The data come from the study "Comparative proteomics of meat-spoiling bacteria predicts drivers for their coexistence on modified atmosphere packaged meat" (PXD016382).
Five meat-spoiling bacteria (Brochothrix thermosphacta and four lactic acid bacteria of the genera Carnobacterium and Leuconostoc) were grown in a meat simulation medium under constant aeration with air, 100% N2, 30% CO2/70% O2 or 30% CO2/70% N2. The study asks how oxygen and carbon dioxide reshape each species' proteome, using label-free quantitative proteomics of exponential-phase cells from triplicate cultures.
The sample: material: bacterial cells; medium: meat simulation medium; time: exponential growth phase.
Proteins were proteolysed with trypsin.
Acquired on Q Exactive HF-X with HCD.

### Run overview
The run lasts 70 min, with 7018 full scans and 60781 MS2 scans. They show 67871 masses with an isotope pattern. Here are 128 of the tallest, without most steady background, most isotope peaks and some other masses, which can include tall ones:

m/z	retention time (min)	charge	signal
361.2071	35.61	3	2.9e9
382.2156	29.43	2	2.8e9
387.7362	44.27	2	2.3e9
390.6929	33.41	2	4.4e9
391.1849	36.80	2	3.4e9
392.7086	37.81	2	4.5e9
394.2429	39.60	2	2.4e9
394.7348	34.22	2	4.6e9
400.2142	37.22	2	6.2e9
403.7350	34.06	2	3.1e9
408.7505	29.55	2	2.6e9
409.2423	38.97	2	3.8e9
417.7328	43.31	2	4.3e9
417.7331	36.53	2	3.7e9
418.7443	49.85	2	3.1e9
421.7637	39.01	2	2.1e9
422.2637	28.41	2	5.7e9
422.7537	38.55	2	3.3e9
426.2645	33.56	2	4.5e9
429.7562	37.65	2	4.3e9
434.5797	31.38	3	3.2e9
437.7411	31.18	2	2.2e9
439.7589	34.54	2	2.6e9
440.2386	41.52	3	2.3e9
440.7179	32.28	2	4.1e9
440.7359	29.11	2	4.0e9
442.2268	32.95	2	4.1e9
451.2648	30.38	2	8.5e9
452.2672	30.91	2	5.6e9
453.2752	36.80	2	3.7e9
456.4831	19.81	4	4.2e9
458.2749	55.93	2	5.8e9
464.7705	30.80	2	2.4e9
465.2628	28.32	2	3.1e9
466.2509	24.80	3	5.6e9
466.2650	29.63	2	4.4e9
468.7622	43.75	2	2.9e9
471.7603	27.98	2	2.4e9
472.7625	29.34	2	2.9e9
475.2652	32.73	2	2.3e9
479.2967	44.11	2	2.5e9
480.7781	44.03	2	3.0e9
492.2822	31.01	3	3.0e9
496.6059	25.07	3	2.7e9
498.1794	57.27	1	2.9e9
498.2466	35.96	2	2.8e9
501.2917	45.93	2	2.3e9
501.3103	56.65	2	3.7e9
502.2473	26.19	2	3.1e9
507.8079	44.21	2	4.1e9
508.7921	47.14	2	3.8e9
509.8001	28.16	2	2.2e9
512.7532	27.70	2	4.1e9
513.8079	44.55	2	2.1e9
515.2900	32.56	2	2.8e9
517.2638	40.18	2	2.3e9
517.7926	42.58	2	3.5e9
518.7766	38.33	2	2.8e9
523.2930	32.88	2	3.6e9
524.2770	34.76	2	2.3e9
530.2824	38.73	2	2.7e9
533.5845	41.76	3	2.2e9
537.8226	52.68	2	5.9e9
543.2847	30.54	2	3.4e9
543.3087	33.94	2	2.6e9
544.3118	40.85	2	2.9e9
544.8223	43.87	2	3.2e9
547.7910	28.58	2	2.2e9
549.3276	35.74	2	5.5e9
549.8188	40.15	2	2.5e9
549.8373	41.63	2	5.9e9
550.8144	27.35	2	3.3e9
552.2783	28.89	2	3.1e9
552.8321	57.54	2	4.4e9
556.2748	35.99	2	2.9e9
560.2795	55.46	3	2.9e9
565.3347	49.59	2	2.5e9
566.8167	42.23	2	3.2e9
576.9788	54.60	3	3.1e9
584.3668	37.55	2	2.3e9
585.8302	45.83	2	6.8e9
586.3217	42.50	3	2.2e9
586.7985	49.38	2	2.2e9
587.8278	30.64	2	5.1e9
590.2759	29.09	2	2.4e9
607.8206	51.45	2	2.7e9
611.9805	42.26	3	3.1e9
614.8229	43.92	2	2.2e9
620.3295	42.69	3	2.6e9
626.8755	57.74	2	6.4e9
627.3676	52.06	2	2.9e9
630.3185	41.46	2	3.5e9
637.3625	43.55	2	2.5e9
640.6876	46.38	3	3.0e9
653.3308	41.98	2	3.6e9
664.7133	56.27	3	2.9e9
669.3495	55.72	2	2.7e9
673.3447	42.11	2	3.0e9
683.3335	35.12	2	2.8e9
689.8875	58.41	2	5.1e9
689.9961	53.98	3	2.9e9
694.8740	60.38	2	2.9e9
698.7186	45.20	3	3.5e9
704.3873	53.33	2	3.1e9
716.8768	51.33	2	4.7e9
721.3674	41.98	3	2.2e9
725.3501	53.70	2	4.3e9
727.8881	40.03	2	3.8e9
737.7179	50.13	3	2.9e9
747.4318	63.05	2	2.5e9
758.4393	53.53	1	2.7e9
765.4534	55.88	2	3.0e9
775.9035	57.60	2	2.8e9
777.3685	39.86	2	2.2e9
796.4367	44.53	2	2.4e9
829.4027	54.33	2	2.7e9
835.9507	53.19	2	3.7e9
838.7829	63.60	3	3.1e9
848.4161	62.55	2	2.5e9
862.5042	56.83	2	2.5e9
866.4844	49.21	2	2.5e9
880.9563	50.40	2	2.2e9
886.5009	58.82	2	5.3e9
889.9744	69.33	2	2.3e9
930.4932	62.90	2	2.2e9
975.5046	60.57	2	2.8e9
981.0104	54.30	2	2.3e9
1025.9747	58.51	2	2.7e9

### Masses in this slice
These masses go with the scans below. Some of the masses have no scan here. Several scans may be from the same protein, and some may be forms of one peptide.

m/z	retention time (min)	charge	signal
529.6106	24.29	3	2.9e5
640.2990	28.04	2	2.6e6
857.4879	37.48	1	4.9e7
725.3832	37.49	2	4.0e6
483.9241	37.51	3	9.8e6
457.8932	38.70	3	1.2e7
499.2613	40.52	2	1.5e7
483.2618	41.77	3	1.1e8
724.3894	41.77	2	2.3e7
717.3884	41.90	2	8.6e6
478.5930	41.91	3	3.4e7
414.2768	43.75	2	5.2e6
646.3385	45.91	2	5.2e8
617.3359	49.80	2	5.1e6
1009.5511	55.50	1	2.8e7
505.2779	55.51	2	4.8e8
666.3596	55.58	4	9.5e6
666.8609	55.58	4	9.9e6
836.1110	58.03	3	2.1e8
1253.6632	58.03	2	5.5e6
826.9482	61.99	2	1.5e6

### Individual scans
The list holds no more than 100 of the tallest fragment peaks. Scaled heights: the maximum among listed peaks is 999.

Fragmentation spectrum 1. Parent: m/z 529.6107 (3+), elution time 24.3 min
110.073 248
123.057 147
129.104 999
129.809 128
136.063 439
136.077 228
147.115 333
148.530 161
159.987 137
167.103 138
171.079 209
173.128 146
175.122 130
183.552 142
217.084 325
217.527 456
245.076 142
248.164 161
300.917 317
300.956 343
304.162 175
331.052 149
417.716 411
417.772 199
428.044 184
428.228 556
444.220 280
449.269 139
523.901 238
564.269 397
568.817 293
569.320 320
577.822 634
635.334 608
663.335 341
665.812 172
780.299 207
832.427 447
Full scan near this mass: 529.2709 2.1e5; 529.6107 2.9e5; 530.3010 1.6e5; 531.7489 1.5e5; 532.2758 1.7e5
Assigned peaks: none made
Best hit: no peptide assigned

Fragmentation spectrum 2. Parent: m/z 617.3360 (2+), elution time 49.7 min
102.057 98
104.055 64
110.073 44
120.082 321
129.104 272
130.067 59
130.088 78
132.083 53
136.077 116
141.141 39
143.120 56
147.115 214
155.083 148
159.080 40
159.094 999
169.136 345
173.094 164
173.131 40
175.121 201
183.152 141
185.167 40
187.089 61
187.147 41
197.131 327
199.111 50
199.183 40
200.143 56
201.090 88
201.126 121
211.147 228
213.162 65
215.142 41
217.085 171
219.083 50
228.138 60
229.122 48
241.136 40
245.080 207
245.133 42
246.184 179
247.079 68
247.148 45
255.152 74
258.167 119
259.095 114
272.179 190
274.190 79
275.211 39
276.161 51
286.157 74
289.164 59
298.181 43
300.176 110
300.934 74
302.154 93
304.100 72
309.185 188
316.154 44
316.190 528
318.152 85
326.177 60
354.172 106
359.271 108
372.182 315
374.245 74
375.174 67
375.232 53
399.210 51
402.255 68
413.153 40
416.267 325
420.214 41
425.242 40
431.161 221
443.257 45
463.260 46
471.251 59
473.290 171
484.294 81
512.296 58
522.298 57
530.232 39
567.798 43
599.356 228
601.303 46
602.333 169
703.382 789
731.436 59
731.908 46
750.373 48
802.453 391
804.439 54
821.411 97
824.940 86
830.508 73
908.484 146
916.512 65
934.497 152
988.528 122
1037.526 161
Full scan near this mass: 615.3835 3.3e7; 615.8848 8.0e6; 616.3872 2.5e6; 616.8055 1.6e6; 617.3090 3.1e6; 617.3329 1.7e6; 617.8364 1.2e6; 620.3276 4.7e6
Assigned peaks: [(159.094, "W immonium"), (129.104, "y1-H2O"), (147.115, "y1"), (272.179, "a2"), (246.184, "y2"), (934.497, "y9"), (300.176, "b2"), (821.411, "y8"), (484.294, "b4"), (130.088, "y1-NH3"), (750.373, "y7")]
Best hit: WLLASTNSN(+0.98)VK
Posterior probability: 40%
Competing matches: WLLASTN(+0.98)SNVK - 20%
The peaks do not settle the modification site.
From: MFS transporter (KIJ07_04690, A0ABS7V2V4), if the peptide is right

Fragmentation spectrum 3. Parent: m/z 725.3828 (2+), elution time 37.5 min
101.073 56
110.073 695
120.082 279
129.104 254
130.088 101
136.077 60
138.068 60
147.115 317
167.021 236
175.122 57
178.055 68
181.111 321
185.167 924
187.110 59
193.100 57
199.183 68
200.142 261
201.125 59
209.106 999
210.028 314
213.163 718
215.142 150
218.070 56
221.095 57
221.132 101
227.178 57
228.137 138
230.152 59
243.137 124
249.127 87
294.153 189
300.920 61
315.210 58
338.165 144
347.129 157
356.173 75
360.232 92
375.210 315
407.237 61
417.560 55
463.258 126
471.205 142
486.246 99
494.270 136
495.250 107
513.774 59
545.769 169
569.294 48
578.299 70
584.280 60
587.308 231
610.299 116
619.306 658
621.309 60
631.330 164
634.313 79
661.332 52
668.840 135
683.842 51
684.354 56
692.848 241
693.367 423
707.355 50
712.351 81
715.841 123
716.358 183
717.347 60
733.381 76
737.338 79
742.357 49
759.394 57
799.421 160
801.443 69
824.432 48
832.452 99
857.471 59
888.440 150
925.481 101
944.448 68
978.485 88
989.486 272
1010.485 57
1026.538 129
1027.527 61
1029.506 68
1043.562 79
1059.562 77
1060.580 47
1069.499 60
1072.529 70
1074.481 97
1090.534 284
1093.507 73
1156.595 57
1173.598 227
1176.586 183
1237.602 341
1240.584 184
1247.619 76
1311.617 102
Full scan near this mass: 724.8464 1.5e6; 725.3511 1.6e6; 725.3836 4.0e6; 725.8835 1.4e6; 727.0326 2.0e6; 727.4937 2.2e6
Assigned peaks: [(185.167, "a2"), (213.163, "b2"), (110.073, "H immonium"), (619.306, "y10^2"), (1237.602, "y10"), (147.115, "y1"), (1090.534, "y9"), (120.082, "F immonium"), (989.486, "y8"), (129.104, "y1-H2O"), (587.308, "y10-CH4SO^2"), (1173.598, "y10-CH4SO"), (294.153, "y2"), (545.769, "y9^2"), (631.330, "y5"), (888.440, "y7"), (494.270, "y4"), (668.840, "y11^2"), (1026.538, "y9-CH4SO"), (610.299, "y10-H2O^2"), (495.250, "y8^2"), (221.132, "int. FT-CO"), (925.481, "y8-CH4SO"), (130.088, "y1-NH3"), (360.232, "b3"), (249.127, "int. FT"), (1072.529, "y9-H2O"), (407.237, "y3"), (513.774, "y9-CH4SO^2"), (201.125, "int. SI"), (230.152, "y2-CH4SO"), (759.394, "y6"), (101.073, "Q immonium"), (824.432, "y7-CH4SO")]
Best hit: LVFTTEQHSIM(+15.99)K
Posterior probability: 99%
Competing matches: none
From: MFS transporter (KIJ07_04690, A0ABS7V2V4)
Likely co-fragmented peptide: HAFDLQSM(+15.99)QPMK (2+, m/z 724.85): b2 209.106, b3 356.173, y3 375.210, b4 471.205, b6 712.351, y6 737.338, y8 978.485, b9 1074.481, y10 1240.584, y11 1311.617

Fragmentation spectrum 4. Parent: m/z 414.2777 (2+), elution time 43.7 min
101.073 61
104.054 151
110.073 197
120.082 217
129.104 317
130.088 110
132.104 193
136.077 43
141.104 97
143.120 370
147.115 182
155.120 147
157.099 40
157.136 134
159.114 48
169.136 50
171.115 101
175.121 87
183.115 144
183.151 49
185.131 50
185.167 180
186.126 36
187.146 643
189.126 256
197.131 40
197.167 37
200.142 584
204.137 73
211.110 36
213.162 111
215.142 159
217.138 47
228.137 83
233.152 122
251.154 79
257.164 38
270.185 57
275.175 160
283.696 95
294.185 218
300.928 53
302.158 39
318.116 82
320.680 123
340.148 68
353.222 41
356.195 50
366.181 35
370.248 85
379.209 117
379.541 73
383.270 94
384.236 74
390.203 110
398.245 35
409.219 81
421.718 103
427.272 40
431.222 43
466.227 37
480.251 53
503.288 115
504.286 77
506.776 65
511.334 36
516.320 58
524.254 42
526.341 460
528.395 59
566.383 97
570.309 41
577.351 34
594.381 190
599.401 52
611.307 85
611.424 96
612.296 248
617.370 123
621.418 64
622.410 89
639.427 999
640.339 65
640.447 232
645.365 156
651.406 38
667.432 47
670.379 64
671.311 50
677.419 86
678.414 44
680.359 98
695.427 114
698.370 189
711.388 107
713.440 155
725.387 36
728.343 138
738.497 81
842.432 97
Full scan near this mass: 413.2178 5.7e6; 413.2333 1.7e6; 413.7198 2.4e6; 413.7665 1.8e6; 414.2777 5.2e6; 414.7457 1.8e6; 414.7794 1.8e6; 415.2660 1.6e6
Assigned peaks: [(639.427, "b6"), (526.341, "b5"), (189.126, "y2"), (171.115, "y2-H2O"), (383.270, "y4-H2O"), (370.248, "b3"), (738.497, "b7"), (621.418, "b6-H2O"), (101.073, "Q immonium"), (353.222, "b3-NH3"), (427.272, "b4"), (257.164, "b2")]
Best hit: KQLGVLVA
Posterior probability: 99%
Competing matches: none
From: MFS transporter (KIJ07_04690, A0ABS7V2V4)

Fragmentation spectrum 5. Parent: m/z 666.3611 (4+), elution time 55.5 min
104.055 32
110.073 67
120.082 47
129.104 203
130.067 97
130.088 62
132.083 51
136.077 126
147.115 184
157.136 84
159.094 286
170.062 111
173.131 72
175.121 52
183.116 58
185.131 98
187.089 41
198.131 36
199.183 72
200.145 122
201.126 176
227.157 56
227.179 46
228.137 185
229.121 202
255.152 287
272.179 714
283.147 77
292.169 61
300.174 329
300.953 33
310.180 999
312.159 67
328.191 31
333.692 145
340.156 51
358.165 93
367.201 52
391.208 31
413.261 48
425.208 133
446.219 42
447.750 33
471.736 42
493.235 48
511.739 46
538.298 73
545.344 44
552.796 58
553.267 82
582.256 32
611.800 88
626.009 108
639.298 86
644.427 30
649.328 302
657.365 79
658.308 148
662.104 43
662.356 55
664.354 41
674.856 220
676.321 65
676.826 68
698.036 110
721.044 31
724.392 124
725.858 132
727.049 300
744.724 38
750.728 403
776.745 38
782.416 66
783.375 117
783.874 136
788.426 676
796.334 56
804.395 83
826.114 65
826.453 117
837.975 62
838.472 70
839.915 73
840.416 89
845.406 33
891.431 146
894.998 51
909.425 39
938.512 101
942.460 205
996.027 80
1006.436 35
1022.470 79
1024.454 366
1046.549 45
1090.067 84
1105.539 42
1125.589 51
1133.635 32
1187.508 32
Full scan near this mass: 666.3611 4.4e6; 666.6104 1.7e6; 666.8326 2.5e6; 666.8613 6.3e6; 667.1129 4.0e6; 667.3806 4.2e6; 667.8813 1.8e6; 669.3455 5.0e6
Assigned peaks: [(272.179, "a2"), (750.728, "y20^3"), (300.174, "b2"), (727.049, "y19^3"), (159.094, "W immonium"), (674.856, "y11^2"), (333.692, "y5^2"), (724.392, "y12^2"), (826.453, "y22^3 isotope"), (698.036, "y18^3"), (626.009, "y16^3"), (938.512, "y16^2"), (358.165, "int. VEE"), (1090.067, "y19^2"), (996.027, "y17^2"), (838.472, "y14^2 isotope"), (826.114, "y22^3"), (837.975, "y14^2"), (662.356, "p-NH3^4 isotope"), (175.121, "y1"), (340.156, "int. VEE-H2O"), (894.998, "y15^2"), (1125.589, "y20^2"), (413.261, "b3"), (120.082, "F immonium"), (1046.549, "y18^2"), (662.104, "p-NH3^4"), (664.354, "y17^3"), (447.750, "y7^2"), (391.208, "y6^2")]
Best hit: WLLASTN(+0.98)SNVKVPVEEIDSTFRR
Posterior probability: 98%
Competing matches: none
From: MFS transporter (KIJ07_04690, A0ABS7V2V4)

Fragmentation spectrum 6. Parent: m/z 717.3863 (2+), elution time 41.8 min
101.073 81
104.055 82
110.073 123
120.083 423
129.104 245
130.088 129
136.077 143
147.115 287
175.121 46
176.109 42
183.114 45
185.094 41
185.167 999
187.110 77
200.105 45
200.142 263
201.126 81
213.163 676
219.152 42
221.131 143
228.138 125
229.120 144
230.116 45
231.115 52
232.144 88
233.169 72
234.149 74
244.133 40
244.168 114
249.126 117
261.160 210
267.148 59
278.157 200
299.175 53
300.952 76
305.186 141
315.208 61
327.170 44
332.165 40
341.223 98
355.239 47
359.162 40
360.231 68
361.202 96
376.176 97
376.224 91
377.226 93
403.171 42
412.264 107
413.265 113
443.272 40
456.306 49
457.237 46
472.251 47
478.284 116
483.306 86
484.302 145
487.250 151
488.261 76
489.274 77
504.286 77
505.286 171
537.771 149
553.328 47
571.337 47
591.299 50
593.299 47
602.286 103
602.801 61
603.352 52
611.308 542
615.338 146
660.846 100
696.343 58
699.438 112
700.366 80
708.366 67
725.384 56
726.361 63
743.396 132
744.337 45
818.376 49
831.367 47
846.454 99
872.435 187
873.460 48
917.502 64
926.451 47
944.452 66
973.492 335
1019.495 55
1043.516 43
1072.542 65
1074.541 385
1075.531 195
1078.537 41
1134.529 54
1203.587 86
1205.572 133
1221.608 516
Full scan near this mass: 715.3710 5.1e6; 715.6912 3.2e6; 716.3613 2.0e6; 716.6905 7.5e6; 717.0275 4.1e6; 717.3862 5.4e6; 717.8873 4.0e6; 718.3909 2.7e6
Against scan 3, this peptide measures about 15.99 Da lighter. The peaks in common include scan 3's b2, b3 and y1. Shifted by that mass: scan 3's y2 to 278.157, y5 to 615.338, y6 to 743.396, y7 to 872.435, y8 to 973.492.
Assigned peaks: [(185.167, "a2"), (213.163, "b2"), (611.308, "y10^2"), (1221.608, "y10"), (120.083, "F immonium"), (1074.541, "y9"), (973.492, "y8"), (147.115, "y1"), (129.104, "y1-H2O"), (278.157, "y2"), (872.435, "y7"), (487.250, "y8^2"), (537.771, "y9^2"), (615.338, "y5"), (221.131, "int. FT-CO"), (743.396, "y6"), (130.088, "y1-NH3"), (110.073, "H immonium"), (249.126, "int. FT"), (660.846, "y11^2"), (1203.587, "y10-H2O"), (104.055, "M immonium"), (201.126, "int. SI"), (101.073, "Q immonium"), (360.231, "b3"), (726.361, "y6-NH3"), (602.801, "y10-NH3^2"), (725.384, "y6-H2O"), (231.115, "int. FT-H2O"), (183.114, "int. SI-H2O"), (1043.516, "b9"), (359.162, "int. TEQ"), (443.272, "b4-H2O")]
Best hit: LVFTTEQHSIMK
Posterior probability: 99%
Competing matches: none
From: MFS transporter (KIJ07_04690, A0ABS7V2V4)
Likely co-fragmented peptide: NIADSQNVIMDGR (2+, m/z 716.86): y1 175.121, b2 228.138, y2 232.144, b3 299.175, y5 591.299, y10 1134.529, y11 1205.572

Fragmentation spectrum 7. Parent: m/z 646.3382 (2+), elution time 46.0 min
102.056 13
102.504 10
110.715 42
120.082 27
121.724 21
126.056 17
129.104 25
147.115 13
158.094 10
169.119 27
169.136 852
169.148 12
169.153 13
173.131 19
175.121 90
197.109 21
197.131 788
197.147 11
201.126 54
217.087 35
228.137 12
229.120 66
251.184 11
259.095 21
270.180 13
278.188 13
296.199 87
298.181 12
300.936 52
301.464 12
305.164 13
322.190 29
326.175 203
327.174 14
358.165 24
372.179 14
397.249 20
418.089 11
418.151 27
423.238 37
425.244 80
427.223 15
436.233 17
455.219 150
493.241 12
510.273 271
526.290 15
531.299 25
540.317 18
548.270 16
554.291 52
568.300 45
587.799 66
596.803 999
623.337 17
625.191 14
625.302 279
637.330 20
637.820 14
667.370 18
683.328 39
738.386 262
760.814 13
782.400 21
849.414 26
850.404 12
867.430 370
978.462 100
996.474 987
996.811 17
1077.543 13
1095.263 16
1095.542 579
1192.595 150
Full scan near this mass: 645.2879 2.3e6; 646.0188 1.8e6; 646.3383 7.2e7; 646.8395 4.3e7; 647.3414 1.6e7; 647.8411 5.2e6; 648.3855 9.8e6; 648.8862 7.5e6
Assigned peaks: [(596.803, "y10^2"), (996.474, "y8"), (169.136, "a2"), (197.131, "b2"), (1095.542, "y9"), (867.430, "y7"), (625.302, "y5"), (510.273, "y4"), (738.386, "y6"), (326.175, "int. PVE"), (1192.595, "y10"), (455.219, "int. PVEE"), (978.462, "y8-H2O"), (175.121, "y1"), (296.199, "b3"), (425.244, "b4"), (587.799, "y10-H2O^2"), (229.120, "int. VE"), (201.126, "int. VE-CO"), (554.291, "b5"), (568.300, "int. PVEEI"), (683.328, "int. PVEEID"), (423.238, "y3"), (322.190, "y2"), (120.082, "F immonium"), (849.414, "y7-H2O"), (358.165, "int. VEE"), (259.095, "int. EE"), (782.400, "b7"), (637.330, "p-H2O^2"), (397.249, "a4"), (667.370, "b6"), (548.270, "y9^2"), (526.290, "a5"), (372.179, "int. EEI"), (637.820, "p-NH3^2"), (1077.543, "y9-H2O"), (305.164, "y2-NH3"), (102.056, "E immonium"), (278.188, "b3-H2O"), (850.404, "y7-NH3"), (493.241, "y4-NH3"), (158.094, "y1-NH3")]
Best hit: VPVEEIDSTFR
Posterior probability: 99%
Competing matches: none
From: MFS transporter (KIJ07_04690, A0ABS7V2V4)

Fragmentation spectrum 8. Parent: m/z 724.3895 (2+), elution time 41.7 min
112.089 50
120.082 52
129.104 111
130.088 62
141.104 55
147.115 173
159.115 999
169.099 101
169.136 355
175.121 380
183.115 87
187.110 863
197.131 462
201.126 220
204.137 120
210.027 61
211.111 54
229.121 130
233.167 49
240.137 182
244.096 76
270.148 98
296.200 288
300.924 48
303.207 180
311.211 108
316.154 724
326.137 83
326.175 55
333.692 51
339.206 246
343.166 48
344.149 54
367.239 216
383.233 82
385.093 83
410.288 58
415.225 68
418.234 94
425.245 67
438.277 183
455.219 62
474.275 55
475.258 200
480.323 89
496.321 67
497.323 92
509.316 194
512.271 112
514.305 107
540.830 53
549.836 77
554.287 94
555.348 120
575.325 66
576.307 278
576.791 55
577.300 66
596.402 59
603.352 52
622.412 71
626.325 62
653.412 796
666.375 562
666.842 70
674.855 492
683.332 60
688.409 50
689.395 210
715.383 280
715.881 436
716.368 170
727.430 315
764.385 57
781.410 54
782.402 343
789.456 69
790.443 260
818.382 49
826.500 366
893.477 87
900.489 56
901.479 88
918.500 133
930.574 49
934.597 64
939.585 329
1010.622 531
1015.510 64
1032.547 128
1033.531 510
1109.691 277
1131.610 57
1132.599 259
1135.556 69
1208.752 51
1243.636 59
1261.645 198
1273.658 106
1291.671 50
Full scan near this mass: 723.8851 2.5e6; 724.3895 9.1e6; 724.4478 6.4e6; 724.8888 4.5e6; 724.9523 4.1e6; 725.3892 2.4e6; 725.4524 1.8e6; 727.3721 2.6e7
Relative to scan 7, this peptide measures about 156.10 Da heavier. Shared peaks include scan 7's b2, b3, b4, b5, b7 and y1. Shifted by that mass, divided by the ion's charge: scan 7's y4 to 666.375 (y5 here), y5 to 781.410 (y6 here), y9^2 to 626.325 (y10^2 here), y10^2 to 674.855 (y11^2 here).
Assigned peaks: [(316.154, "int. IDS"), (666.375, "y5"), (674.855, "y11^2"), (197.131, "b2"), (715.881, "p-NH3^2"), (175.121, "y1"), (169.136, "a2"), (782.402, "b7"), (296.200, "b3"), (715.383, "p-H2O^2"), (512.271, "y8^2"), (1273.658, "b11"), (554.287, "b5"), (1135.556, "y9-NH3"), (425.245, "b4"), (455.219, "int. PVEE"), (626.325, "y10^2"), (683.332, "int. PVEEID"), (764.385, "b7-H2O"), (576.791, "y9^2"), (326.175, "int. PVE"), (781.410, "y6"), (120.082, "F immonium"), (112.089, "R-NH3 immonium")]
Best hit: VPVEEIDSTFRR
Posterior probability: 99%
Competing matches: none
From: MFS transporter (KIJ07_04690, A0ABS7V2V4)
Likely co-fragmented peptide: AAPVVAIVGRPNVGK (2+, m/z 724.45): y1 147.115, y2 204.137, b3 240.137, y3 303.207, b4 339.206, b5 438.277, b6 509.316, y5 514.305, y7 727.430, y8 826.500, b10 934.597, y9 939.585, y10 1010.622, y11 1109.691

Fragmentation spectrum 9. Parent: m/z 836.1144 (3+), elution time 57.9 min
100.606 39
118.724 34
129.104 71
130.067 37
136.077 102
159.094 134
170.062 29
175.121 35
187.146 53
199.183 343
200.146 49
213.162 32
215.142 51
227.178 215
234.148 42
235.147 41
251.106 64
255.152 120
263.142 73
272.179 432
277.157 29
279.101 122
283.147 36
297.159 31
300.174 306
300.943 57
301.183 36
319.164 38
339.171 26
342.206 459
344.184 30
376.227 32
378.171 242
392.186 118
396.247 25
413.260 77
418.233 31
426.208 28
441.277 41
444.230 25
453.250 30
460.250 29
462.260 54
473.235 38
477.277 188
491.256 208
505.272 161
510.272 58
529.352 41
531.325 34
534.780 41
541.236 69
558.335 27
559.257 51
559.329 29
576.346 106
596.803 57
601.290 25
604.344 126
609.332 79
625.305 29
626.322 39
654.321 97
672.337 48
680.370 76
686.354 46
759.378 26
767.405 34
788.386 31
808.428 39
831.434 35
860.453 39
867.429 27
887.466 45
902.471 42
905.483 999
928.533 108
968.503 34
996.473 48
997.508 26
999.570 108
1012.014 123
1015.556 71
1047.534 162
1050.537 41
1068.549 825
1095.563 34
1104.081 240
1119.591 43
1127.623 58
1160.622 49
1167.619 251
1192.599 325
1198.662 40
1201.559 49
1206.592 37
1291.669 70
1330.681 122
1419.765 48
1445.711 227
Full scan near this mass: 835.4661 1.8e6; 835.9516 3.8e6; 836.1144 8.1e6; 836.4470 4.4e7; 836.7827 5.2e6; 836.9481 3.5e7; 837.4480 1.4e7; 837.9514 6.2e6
Compared with scan 5, the neutral mass is about 156.09 Da lighter. Recurring here: scan 5's b2, b3 and y1. Moved by the same mass, divided by the ion's charge: scan 5's y11^2 to 596.803 (y10^2 here), y16^2 to 860.453 (y15^2 here), y18^2 to 968.503 (y17^2 here), y19^2 to 1012.014 (y18^2 here), y20^2 to 1047.534 (y19^2 here).
Assigned peaks: [(272.179, "a2"), (1192.599, "y10"), (300.174, "b2"), (1104.081, "y20^2"), (1047.534, "y19^2"), (159.094, "W immonium"), (1012.014, "y18^2"), (413.260, "b3"), (1291.669, "y11"), (510.272, "y4"), (596.803, "y10^2"), (1160.622, "y21^2"), (996.473, "y8"), (1419.765, "y12"), (808.428, "y14-NH3^2"), (860.453, "y15^2"), (175.121, "y1"), (968.503, "y17^2"), (1095.563, "y20-NH3^2"), (625.305, "y5"), (867.429, "y7")]
Best hit: WLLASTN(+0.98)SNVKVPVEEIDSTFR
Posterior probability: 85%
Competing matches: WLLASTNSN(+0.98)VKVPVEEIDSTFR - 15%
The peaks do not settle the modification site.
From: MFS transporter (KIJ07_04690, A0ABS7V2V4)

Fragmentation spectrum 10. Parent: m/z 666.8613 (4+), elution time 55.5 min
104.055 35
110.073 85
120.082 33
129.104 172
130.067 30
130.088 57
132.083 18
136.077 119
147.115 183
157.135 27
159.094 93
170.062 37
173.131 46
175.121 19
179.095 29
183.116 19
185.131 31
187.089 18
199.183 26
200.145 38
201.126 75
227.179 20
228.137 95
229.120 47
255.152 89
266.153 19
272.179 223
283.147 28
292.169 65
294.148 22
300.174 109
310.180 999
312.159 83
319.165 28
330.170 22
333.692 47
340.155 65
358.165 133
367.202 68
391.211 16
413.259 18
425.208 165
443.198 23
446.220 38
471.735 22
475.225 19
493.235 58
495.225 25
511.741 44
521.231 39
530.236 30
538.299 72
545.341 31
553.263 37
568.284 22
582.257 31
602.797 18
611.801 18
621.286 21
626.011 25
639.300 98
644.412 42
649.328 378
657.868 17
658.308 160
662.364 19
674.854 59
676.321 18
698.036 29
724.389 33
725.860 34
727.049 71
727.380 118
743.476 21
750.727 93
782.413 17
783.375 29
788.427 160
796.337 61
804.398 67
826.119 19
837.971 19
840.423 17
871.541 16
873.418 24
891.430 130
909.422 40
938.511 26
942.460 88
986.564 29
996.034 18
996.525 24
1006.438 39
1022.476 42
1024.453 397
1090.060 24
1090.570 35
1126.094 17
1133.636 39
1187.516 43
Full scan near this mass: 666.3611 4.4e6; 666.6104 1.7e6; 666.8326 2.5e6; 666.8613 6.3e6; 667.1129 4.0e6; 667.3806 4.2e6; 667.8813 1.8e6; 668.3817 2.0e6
Assigned peaks: [(272.179, "a2"), (727.380, "y19^3 isotope"), (300.174, "b2"), (750.727, "y20^3"), (159.094, "W immonium"), (727.049, "y19^3"), (674.854, "y11^2"), (333.692, "y5^2"), (1090.570, "y19^2 isotope"), (120.082, "F immonium"), (724.389, "y12^2"), (698.036, "y18^3"), (938.511, "y16^2"), (626.011, "y16^3"), (1090.060, "y19^2"), (568.284, "y9-NH3^2"), (826.119, "y22^3"), (837.971, "y14^2"), (175.121, "y1"), (996.034, "y17^2"), (413.259, "b3"), (657.868, "b12^2")]
Best hit: WLLASTN(+0.98)SNVKVPVEEIDSTFRR via the M+2 peak
Posterior probability: 85%
Competing matches: WLLASTNSN(+0.98)VKVPVEEIDSTFRR via the M+2 peak - 5%
From: MFS transporter (KIJ07_04690, A0ABS7V2V4)

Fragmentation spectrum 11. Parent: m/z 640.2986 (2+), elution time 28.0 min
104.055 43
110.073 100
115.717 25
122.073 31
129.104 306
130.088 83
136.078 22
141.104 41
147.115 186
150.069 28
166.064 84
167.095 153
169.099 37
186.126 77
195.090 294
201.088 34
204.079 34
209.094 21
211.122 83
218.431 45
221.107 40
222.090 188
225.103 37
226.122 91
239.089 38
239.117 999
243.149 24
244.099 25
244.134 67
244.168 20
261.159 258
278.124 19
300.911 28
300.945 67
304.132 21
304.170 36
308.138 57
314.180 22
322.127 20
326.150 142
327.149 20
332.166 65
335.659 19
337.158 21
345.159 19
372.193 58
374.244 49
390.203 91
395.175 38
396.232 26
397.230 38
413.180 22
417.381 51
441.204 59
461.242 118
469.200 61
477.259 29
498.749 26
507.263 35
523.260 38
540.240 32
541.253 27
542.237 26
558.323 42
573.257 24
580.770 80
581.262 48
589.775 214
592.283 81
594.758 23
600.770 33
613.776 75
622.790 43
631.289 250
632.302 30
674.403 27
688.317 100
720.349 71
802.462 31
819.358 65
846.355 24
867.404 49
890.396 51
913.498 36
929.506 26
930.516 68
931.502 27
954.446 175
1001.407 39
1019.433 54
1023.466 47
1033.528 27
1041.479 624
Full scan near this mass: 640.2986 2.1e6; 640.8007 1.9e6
Assigned peaks: [(239.117, "b2"), (1041.479, "y9"), (129.104, "y1-H2O"), (261.159, "y2"), (631.289, "p-H2O^2"), (589.775, "y10^2"), (147.115, "y1"), (954.446, "y8"), (326.150, "b3"), (461.242, "y4"), (110.073, "H immonium"), (688.317, "b6"), (390.203, "y3"), (130.088, "y1-NH3"), (211.122, "a2"), (592.283, "y5"), (580.770, "y10-H2O^2"), (720.349, "y6"), (244.134, "y2-NH3"), (819.358, "b7"), (372.193, "y3-H2O"), (308.138, "b3-H2O"), (1019.433, "b9"), (890.396, "b8"), (867.404, "y7"), (581.262, "y10-NH3^2"), (1023.466, "y9-H2O"), (104.055, "M immonium"), (221.107, "b2-H2O"), (395.175, "b4-H2O"), (225.103, "int. HS"), (201.088, "int. AE"), (542.237, "b5-H2O"), (243.149, "y2-H2O"), (413.180, "b4"), (335.659, "b6-H2O^2")]
Best hit: THSSFQMAENK
Posterior probability: 99%
Competing matches: none
From: Aspartate carbamoyltransferase (pyrB, A0ABS7V500)

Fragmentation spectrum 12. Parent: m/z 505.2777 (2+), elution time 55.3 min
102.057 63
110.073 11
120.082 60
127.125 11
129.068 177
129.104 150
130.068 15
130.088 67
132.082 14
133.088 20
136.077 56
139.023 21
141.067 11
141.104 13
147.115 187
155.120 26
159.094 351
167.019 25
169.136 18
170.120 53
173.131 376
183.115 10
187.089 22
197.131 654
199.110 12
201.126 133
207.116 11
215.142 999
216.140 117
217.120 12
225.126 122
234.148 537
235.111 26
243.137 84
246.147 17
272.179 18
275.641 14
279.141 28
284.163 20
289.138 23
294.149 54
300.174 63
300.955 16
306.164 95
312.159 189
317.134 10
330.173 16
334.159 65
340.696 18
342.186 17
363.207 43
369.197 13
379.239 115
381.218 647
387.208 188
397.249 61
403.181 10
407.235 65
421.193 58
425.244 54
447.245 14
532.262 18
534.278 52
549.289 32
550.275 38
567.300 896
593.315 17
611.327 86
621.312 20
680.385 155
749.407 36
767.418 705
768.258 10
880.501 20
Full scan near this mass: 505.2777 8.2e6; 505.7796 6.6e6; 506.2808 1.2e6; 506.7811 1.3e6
Assigned peaks: [(215.142, "a2"), (567.300, "y4"), (767.418, "y6"), (381.218, "y3"), (234.148, "y2"), (173.131, "int. IS-CO"), (159.094, "W immonium"), (312.159, "b3-H2O"), (387.208, "int. SLW"), (147.115, "y1"), (680.385, "y5"), (129.104, "y1-H2O"), (201.126, "int. IS"), (225.126, "b2-H2O"), (216.140, "y2-H2O"), (306.164, "int. WF-CO"), (611.327, "b5-H2O"), (243.137, "b2"), (130.088, "y1-NH3"), (334.159, "int. WF"), (102.057, "a1"), (300.174, "int. LW"), (120.082, "F immonium"), (421.193, "int. WFS"), (425.244, "b4-H2O"), (534.278, "int. SLWF"), (363.207, "y3-H2O"), (550.275, "y4-NH3"), (749.407, "y6-H2O"), (549.289, "y4-H2O"), (235.111, "int. FS"), (880.501, "y7"), (272.179, "int. LW-CO"), (340.696, "y5^2"), (330.173, "b3"), (275.641, "y4-NH3^2"), (447.245, "int. LWF"), (369.197, "int. SLW-H2O"), (217.120, "y2-NH3"), (207.116, "int. FS-CO"), (183.115, "int. IS-H2O"), (403.181, "int. WFS-H2O")]
Best hit: EISLWFSK
Posterior probability: 99%
Competing matches: none
From: MFS transporter (KIJ07_04690, A0ABS7V2V4)

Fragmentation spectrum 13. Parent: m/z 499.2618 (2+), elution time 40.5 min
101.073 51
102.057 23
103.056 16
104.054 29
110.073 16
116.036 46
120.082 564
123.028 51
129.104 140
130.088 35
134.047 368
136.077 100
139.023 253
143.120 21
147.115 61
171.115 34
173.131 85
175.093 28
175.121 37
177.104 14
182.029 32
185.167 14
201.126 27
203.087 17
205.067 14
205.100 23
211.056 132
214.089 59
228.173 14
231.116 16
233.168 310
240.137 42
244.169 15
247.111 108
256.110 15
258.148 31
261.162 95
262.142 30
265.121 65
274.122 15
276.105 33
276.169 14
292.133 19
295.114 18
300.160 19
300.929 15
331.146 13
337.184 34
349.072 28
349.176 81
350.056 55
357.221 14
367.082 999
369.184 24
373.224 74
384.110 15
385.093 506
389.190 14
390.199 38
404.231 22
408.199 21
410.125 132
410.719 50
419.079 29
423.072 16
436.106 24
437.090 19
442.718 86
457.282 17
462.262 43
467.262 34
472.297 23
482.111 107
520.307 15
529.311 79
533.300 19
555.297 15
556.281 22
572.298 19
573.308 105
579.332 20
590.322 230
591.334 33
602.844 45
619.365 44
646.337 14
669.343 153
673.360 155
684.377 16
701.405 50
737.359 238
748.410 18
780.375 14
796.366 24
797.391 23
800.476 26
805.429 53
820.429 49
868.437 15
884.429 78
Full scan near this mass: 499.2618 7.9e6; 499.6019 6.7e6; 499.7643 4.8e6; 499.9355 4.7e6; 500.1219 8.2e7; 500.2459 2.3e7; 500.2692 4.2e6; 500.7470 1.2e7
Assigned peaks: [(120.082, "F immonium"), (233.168, "a2"), (737.359, "y7"), (590.322, "y6"), (673.360, "y7-CH4SO"), (129.104, "y1-H2O"), (261.162, "b2"), (442.718, "y8^2"), (349.176, "y3"), (884.429, "y8"), (147.115, "y1"), (410.719, "y8-CH4SO^2"), (820.429, "y8-CH4SO"), (462.262, "y4"), (130.088, "y1-NH3"), (467.262, "p-CH4SO^2"), (337.184, "y7-CH4SO^2"), (276.105, "int. M(+15.99)GA"), (258.148, "y5-H2O^2"), (262.142, "y2"), (104.054, "M immonium"), (369.184, "y7^2"), (408.199, "b3"), (533.300, "y5"), (389.190, "int. M(+15.99)GAL")]
Best hit: LFM(+15.99)GALSDK
Posterior probability: 99%
Competing matches: none
From: MFS transporter (KIJ07_04690, A0ABS7V2V4)

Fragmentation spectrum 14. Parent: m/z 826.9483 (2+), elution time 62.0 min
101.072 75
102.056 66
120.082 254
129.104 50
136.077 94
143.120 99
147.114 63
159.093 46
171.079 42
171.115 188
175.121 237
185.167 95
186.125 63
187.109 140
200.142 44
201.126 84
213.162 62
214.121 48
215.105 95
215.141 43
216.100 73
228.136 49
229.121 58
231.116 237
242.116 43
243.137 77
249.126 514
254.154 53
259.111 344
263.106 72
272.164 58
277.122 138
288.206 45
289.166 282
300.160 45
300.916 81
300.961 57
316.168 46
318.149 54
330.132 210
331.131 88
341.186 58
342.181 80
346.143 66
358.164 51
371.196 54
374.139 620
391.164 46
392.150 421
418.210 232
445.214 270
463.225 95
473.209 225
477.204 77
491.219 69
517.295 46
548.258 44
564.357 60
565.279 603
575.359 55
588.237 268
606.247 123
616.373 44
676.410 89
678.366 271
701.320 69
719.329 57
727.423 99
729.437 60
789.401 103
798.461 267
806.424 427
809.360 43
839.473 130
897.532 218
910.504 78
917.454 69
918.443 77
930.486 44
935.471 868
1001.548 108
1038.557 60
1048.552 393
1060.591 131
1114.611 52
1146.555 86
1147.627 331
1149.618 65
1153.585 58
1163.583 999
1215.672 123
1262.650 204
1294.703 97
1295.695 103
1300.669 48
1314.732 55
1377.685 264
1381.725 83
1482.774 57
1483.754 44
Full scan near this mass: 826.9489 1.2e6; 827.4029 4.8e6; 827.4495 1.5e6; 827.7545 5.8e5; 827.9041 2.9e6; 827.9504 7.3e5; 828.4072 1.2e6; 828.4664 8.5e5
Assigned peaks: [(1147.627, "y9"), (798.461, "y6"), (120.082, "F immonium"), (175.121, "y1"), (897.532, "y7"), (171.115, "b2"), (1060.591, "y8"), (1295.695, "y10 isotope"), (143.120, "a2"), (727.423, "y5"), (1294.703, "y10"), (136.077, "Y immonium"), (1381.725, "y11"), (564.357, "y4"), (341.186, "b4-H2O"), (272.164, "b3"), (1482.774, "y12"), (254.154, "b3-H2O"), (288.206, "y2")]
Best hit: VATSFSYVAYYIIR
Posterior probability: 99%
Competing matches: none
From: MFS transporter (KIJ07_04690, A0ABS7V2V4)

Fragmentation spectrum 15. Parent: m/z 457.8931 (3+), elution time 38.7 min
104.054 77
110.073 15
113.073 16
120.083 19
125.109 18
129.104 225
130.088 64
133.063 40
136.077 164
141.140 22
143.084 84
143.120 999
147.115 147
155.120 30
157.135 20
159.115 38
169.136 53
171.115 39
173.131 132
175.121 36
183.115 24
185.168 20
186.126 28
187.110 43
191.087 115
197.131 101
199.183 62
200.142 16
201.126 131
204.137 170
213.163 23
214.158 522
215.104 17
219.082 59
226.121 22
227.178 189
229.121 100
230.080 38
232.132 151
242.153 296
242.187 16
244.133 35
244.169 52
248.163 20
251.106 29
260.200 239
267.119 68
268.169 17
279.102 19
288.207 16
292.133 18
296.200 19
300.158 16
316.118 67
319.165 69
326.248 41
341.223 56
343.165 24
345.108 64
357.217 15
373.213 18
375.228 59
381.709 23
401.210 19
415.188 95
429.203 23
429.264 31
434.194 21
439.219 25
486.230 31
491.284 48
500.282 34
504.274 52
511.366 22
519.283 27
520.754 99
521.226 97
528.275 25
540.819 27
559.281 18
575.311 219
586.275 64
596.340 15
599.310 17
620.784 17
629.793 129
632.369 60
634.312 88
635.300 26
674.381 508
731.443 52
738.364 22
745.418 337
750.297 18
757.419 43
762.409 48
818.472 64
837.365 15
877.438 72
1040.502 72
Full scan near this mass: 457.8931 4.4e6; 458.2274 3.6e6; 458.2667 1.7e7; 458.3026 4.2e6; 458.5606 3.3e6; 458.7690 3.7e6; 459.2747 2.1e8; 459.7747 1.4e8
Assigned peaks: none made
Best hit: no confident match

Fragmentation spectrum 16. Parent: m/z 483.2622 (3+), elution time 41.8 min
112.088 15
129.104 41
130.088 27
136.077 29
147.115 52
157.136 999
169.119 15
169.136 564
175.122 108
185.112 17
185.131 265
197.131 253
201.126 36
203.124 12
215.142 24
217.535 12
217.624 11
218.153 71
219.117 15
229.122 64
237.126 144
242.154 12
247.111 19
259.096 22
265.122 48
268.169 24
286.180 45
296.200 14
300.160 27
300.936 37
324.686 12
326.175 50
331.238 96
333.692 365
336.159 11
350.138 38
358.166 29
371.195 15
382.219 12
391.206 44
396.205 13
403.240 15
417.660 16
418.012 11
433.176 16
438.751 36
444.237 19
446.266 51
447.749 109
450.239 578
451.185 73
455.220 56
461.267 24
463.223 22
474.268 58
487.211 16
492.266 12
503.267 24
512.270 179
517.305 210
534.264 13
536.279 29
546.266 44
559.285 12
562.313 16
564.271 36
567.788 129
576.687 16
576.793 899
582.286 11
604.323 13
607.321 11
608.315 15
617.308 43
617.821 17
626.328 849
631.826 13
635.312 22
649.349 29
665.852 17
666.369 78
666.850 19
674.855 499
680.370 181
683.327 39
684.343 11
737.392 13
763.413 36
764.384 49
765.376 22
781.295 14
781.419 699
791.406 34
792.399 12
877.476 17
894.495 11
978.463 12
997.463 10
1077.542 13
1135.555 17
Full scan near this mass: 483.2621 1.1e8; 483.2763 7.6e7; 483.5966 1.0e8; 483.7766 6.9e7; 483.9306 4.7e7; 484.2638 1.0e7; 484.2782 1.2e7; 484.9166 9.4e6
Same neutral mass as scan 8, in a different charge state and at about the same time. Shared peaks include that scan's b2, b3, y1, y8^2, y9^2, y10^2 and y11^2.
Assigned peaks: [(576.793, "y9^2"), (626.328, "y10^2"), (450.239, "y11^3"), (169.136, "a2"), (674.855, "y11^2"), (333.692, "y5^2"), (197.131, "b2"), (512.270, "y8^2"), (567.788, "y9-H2O^2"), (447.749, "y7^2"), (175.122, "y1"), (451.185, "int. DSTF"), (229.122, "int. VE"), (455.220, "int. PVEE"), (326.175, "int. PVE"), (391.206, "y6^2"), (201.126, "int. VE-CO"), (649.349, "y5-NH3"), (358.166, "int. VEE"), (536.279, "b5-H2O"), (461.267, "y3-NH3"), (503.267, "y8-H2O^2"), (259.096, "int. EE"), (1135.555, "y9-NH3"), (665.852, "y11-H2O^2"), (562.313, "y4-NH3"), (487.211, "int. EEID"), (112.088, "R-NH3 immonium"), (296.200, "b3"), (492.266, "int. STFR"), (324.686, "y5-H2O^2"), (894.495, "y7"), (336.159, "int. STF")]
Best hit: VPVEEIDSTFRR
Posterior probability: 99%
Competing matches: none
From: MFS transporter (KIJ07_04690, A0ABS7V2V4)

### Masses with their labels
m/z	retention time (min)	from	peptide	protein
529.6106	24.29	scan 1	not assigned	-
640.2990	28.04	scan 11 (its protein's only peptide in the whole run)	THSSFQMAENK	pyrB (rests on one peptide)
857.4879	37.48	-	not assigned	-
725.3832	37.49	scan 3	LVFTTEQHSIM(+15.99)K	MFS transporter (A0ABS7V2V4)
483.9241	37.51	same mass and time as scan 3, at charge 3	LVFTTEQHSIM(+15.99)K	MFS transporter (A0ABS7V2V4)
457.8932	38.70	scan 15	not assigned	-
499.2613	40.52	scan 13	LFM(+15.99)GALSDK	MFS transporter (A0ABS7V2V4)
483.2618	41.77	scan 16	VPVEEIDSTFRR	MFS transporter (A0ABS7V2V4)
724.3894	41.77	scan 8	VPVEEIDSTFRR	MFS transporter (A0ABS7V2V4)
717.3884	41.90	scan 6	LVFTTEQHSIMK	MFS transporter (A0ABS7V2V4)
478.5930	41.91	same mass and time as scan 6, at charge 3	LVFTTEQHSIMK	MFS transporter (A0ABS7V2V4)
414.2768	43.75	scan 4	KQLGVLVA	MFS transporter (A0ABS7V2V4)
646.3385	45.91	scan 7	VPVEEIDSTFR	MFS transporter (A0ABS7V2V4)
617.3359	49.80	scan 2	WLLASTNSN(+0.98)VK (only a guess)	MFS transporter (A0ABS7V2V4), if the peptide is right
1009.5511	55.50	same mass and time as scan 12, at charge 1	EISLWFSK	MFS transporter (A0ABS7V2V4)
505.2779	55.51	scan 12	EISLWFSK	MFS transporter (A0ABS7V2V4)
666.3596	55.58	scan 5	WLLASTN(+0.98)SNVKVPVEEIDSTFRR	MFS transporter (A0ABS7V2V4)
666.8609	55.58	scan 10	WLLASTN(+0.98)SNVKVPVEEIDSTFRR via the M+2 peak	MFS transporter (A0ABS7V2V4)
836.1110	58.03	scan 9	WLLASTN(+0.98)SNVKVPVEEIDSTFR (site uncertain)	MFS transporter (A0ABS7V2V4)
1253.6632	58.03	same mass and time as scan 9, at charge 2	WLLASTN(+0.98)SNVKVPVEEIDSTFR (site uncertain)	MFS transporter (A0ABS7V2V4)
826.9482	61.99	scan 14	VATSFSYVAYYIIR	MFS transporter (A0ABS7V2V4)

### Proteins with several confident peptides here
- Scans 3, 4, 5, 6, 7, 8, 9, 10, 12, 13, 14 and 16: 9 peptides of MFS transporter (KIJ07_04690, A0ABS7V2V4). These scans cover residues 4-58, 83-91 and 142-149 of its 453 residues. Scan 2 may belong here too.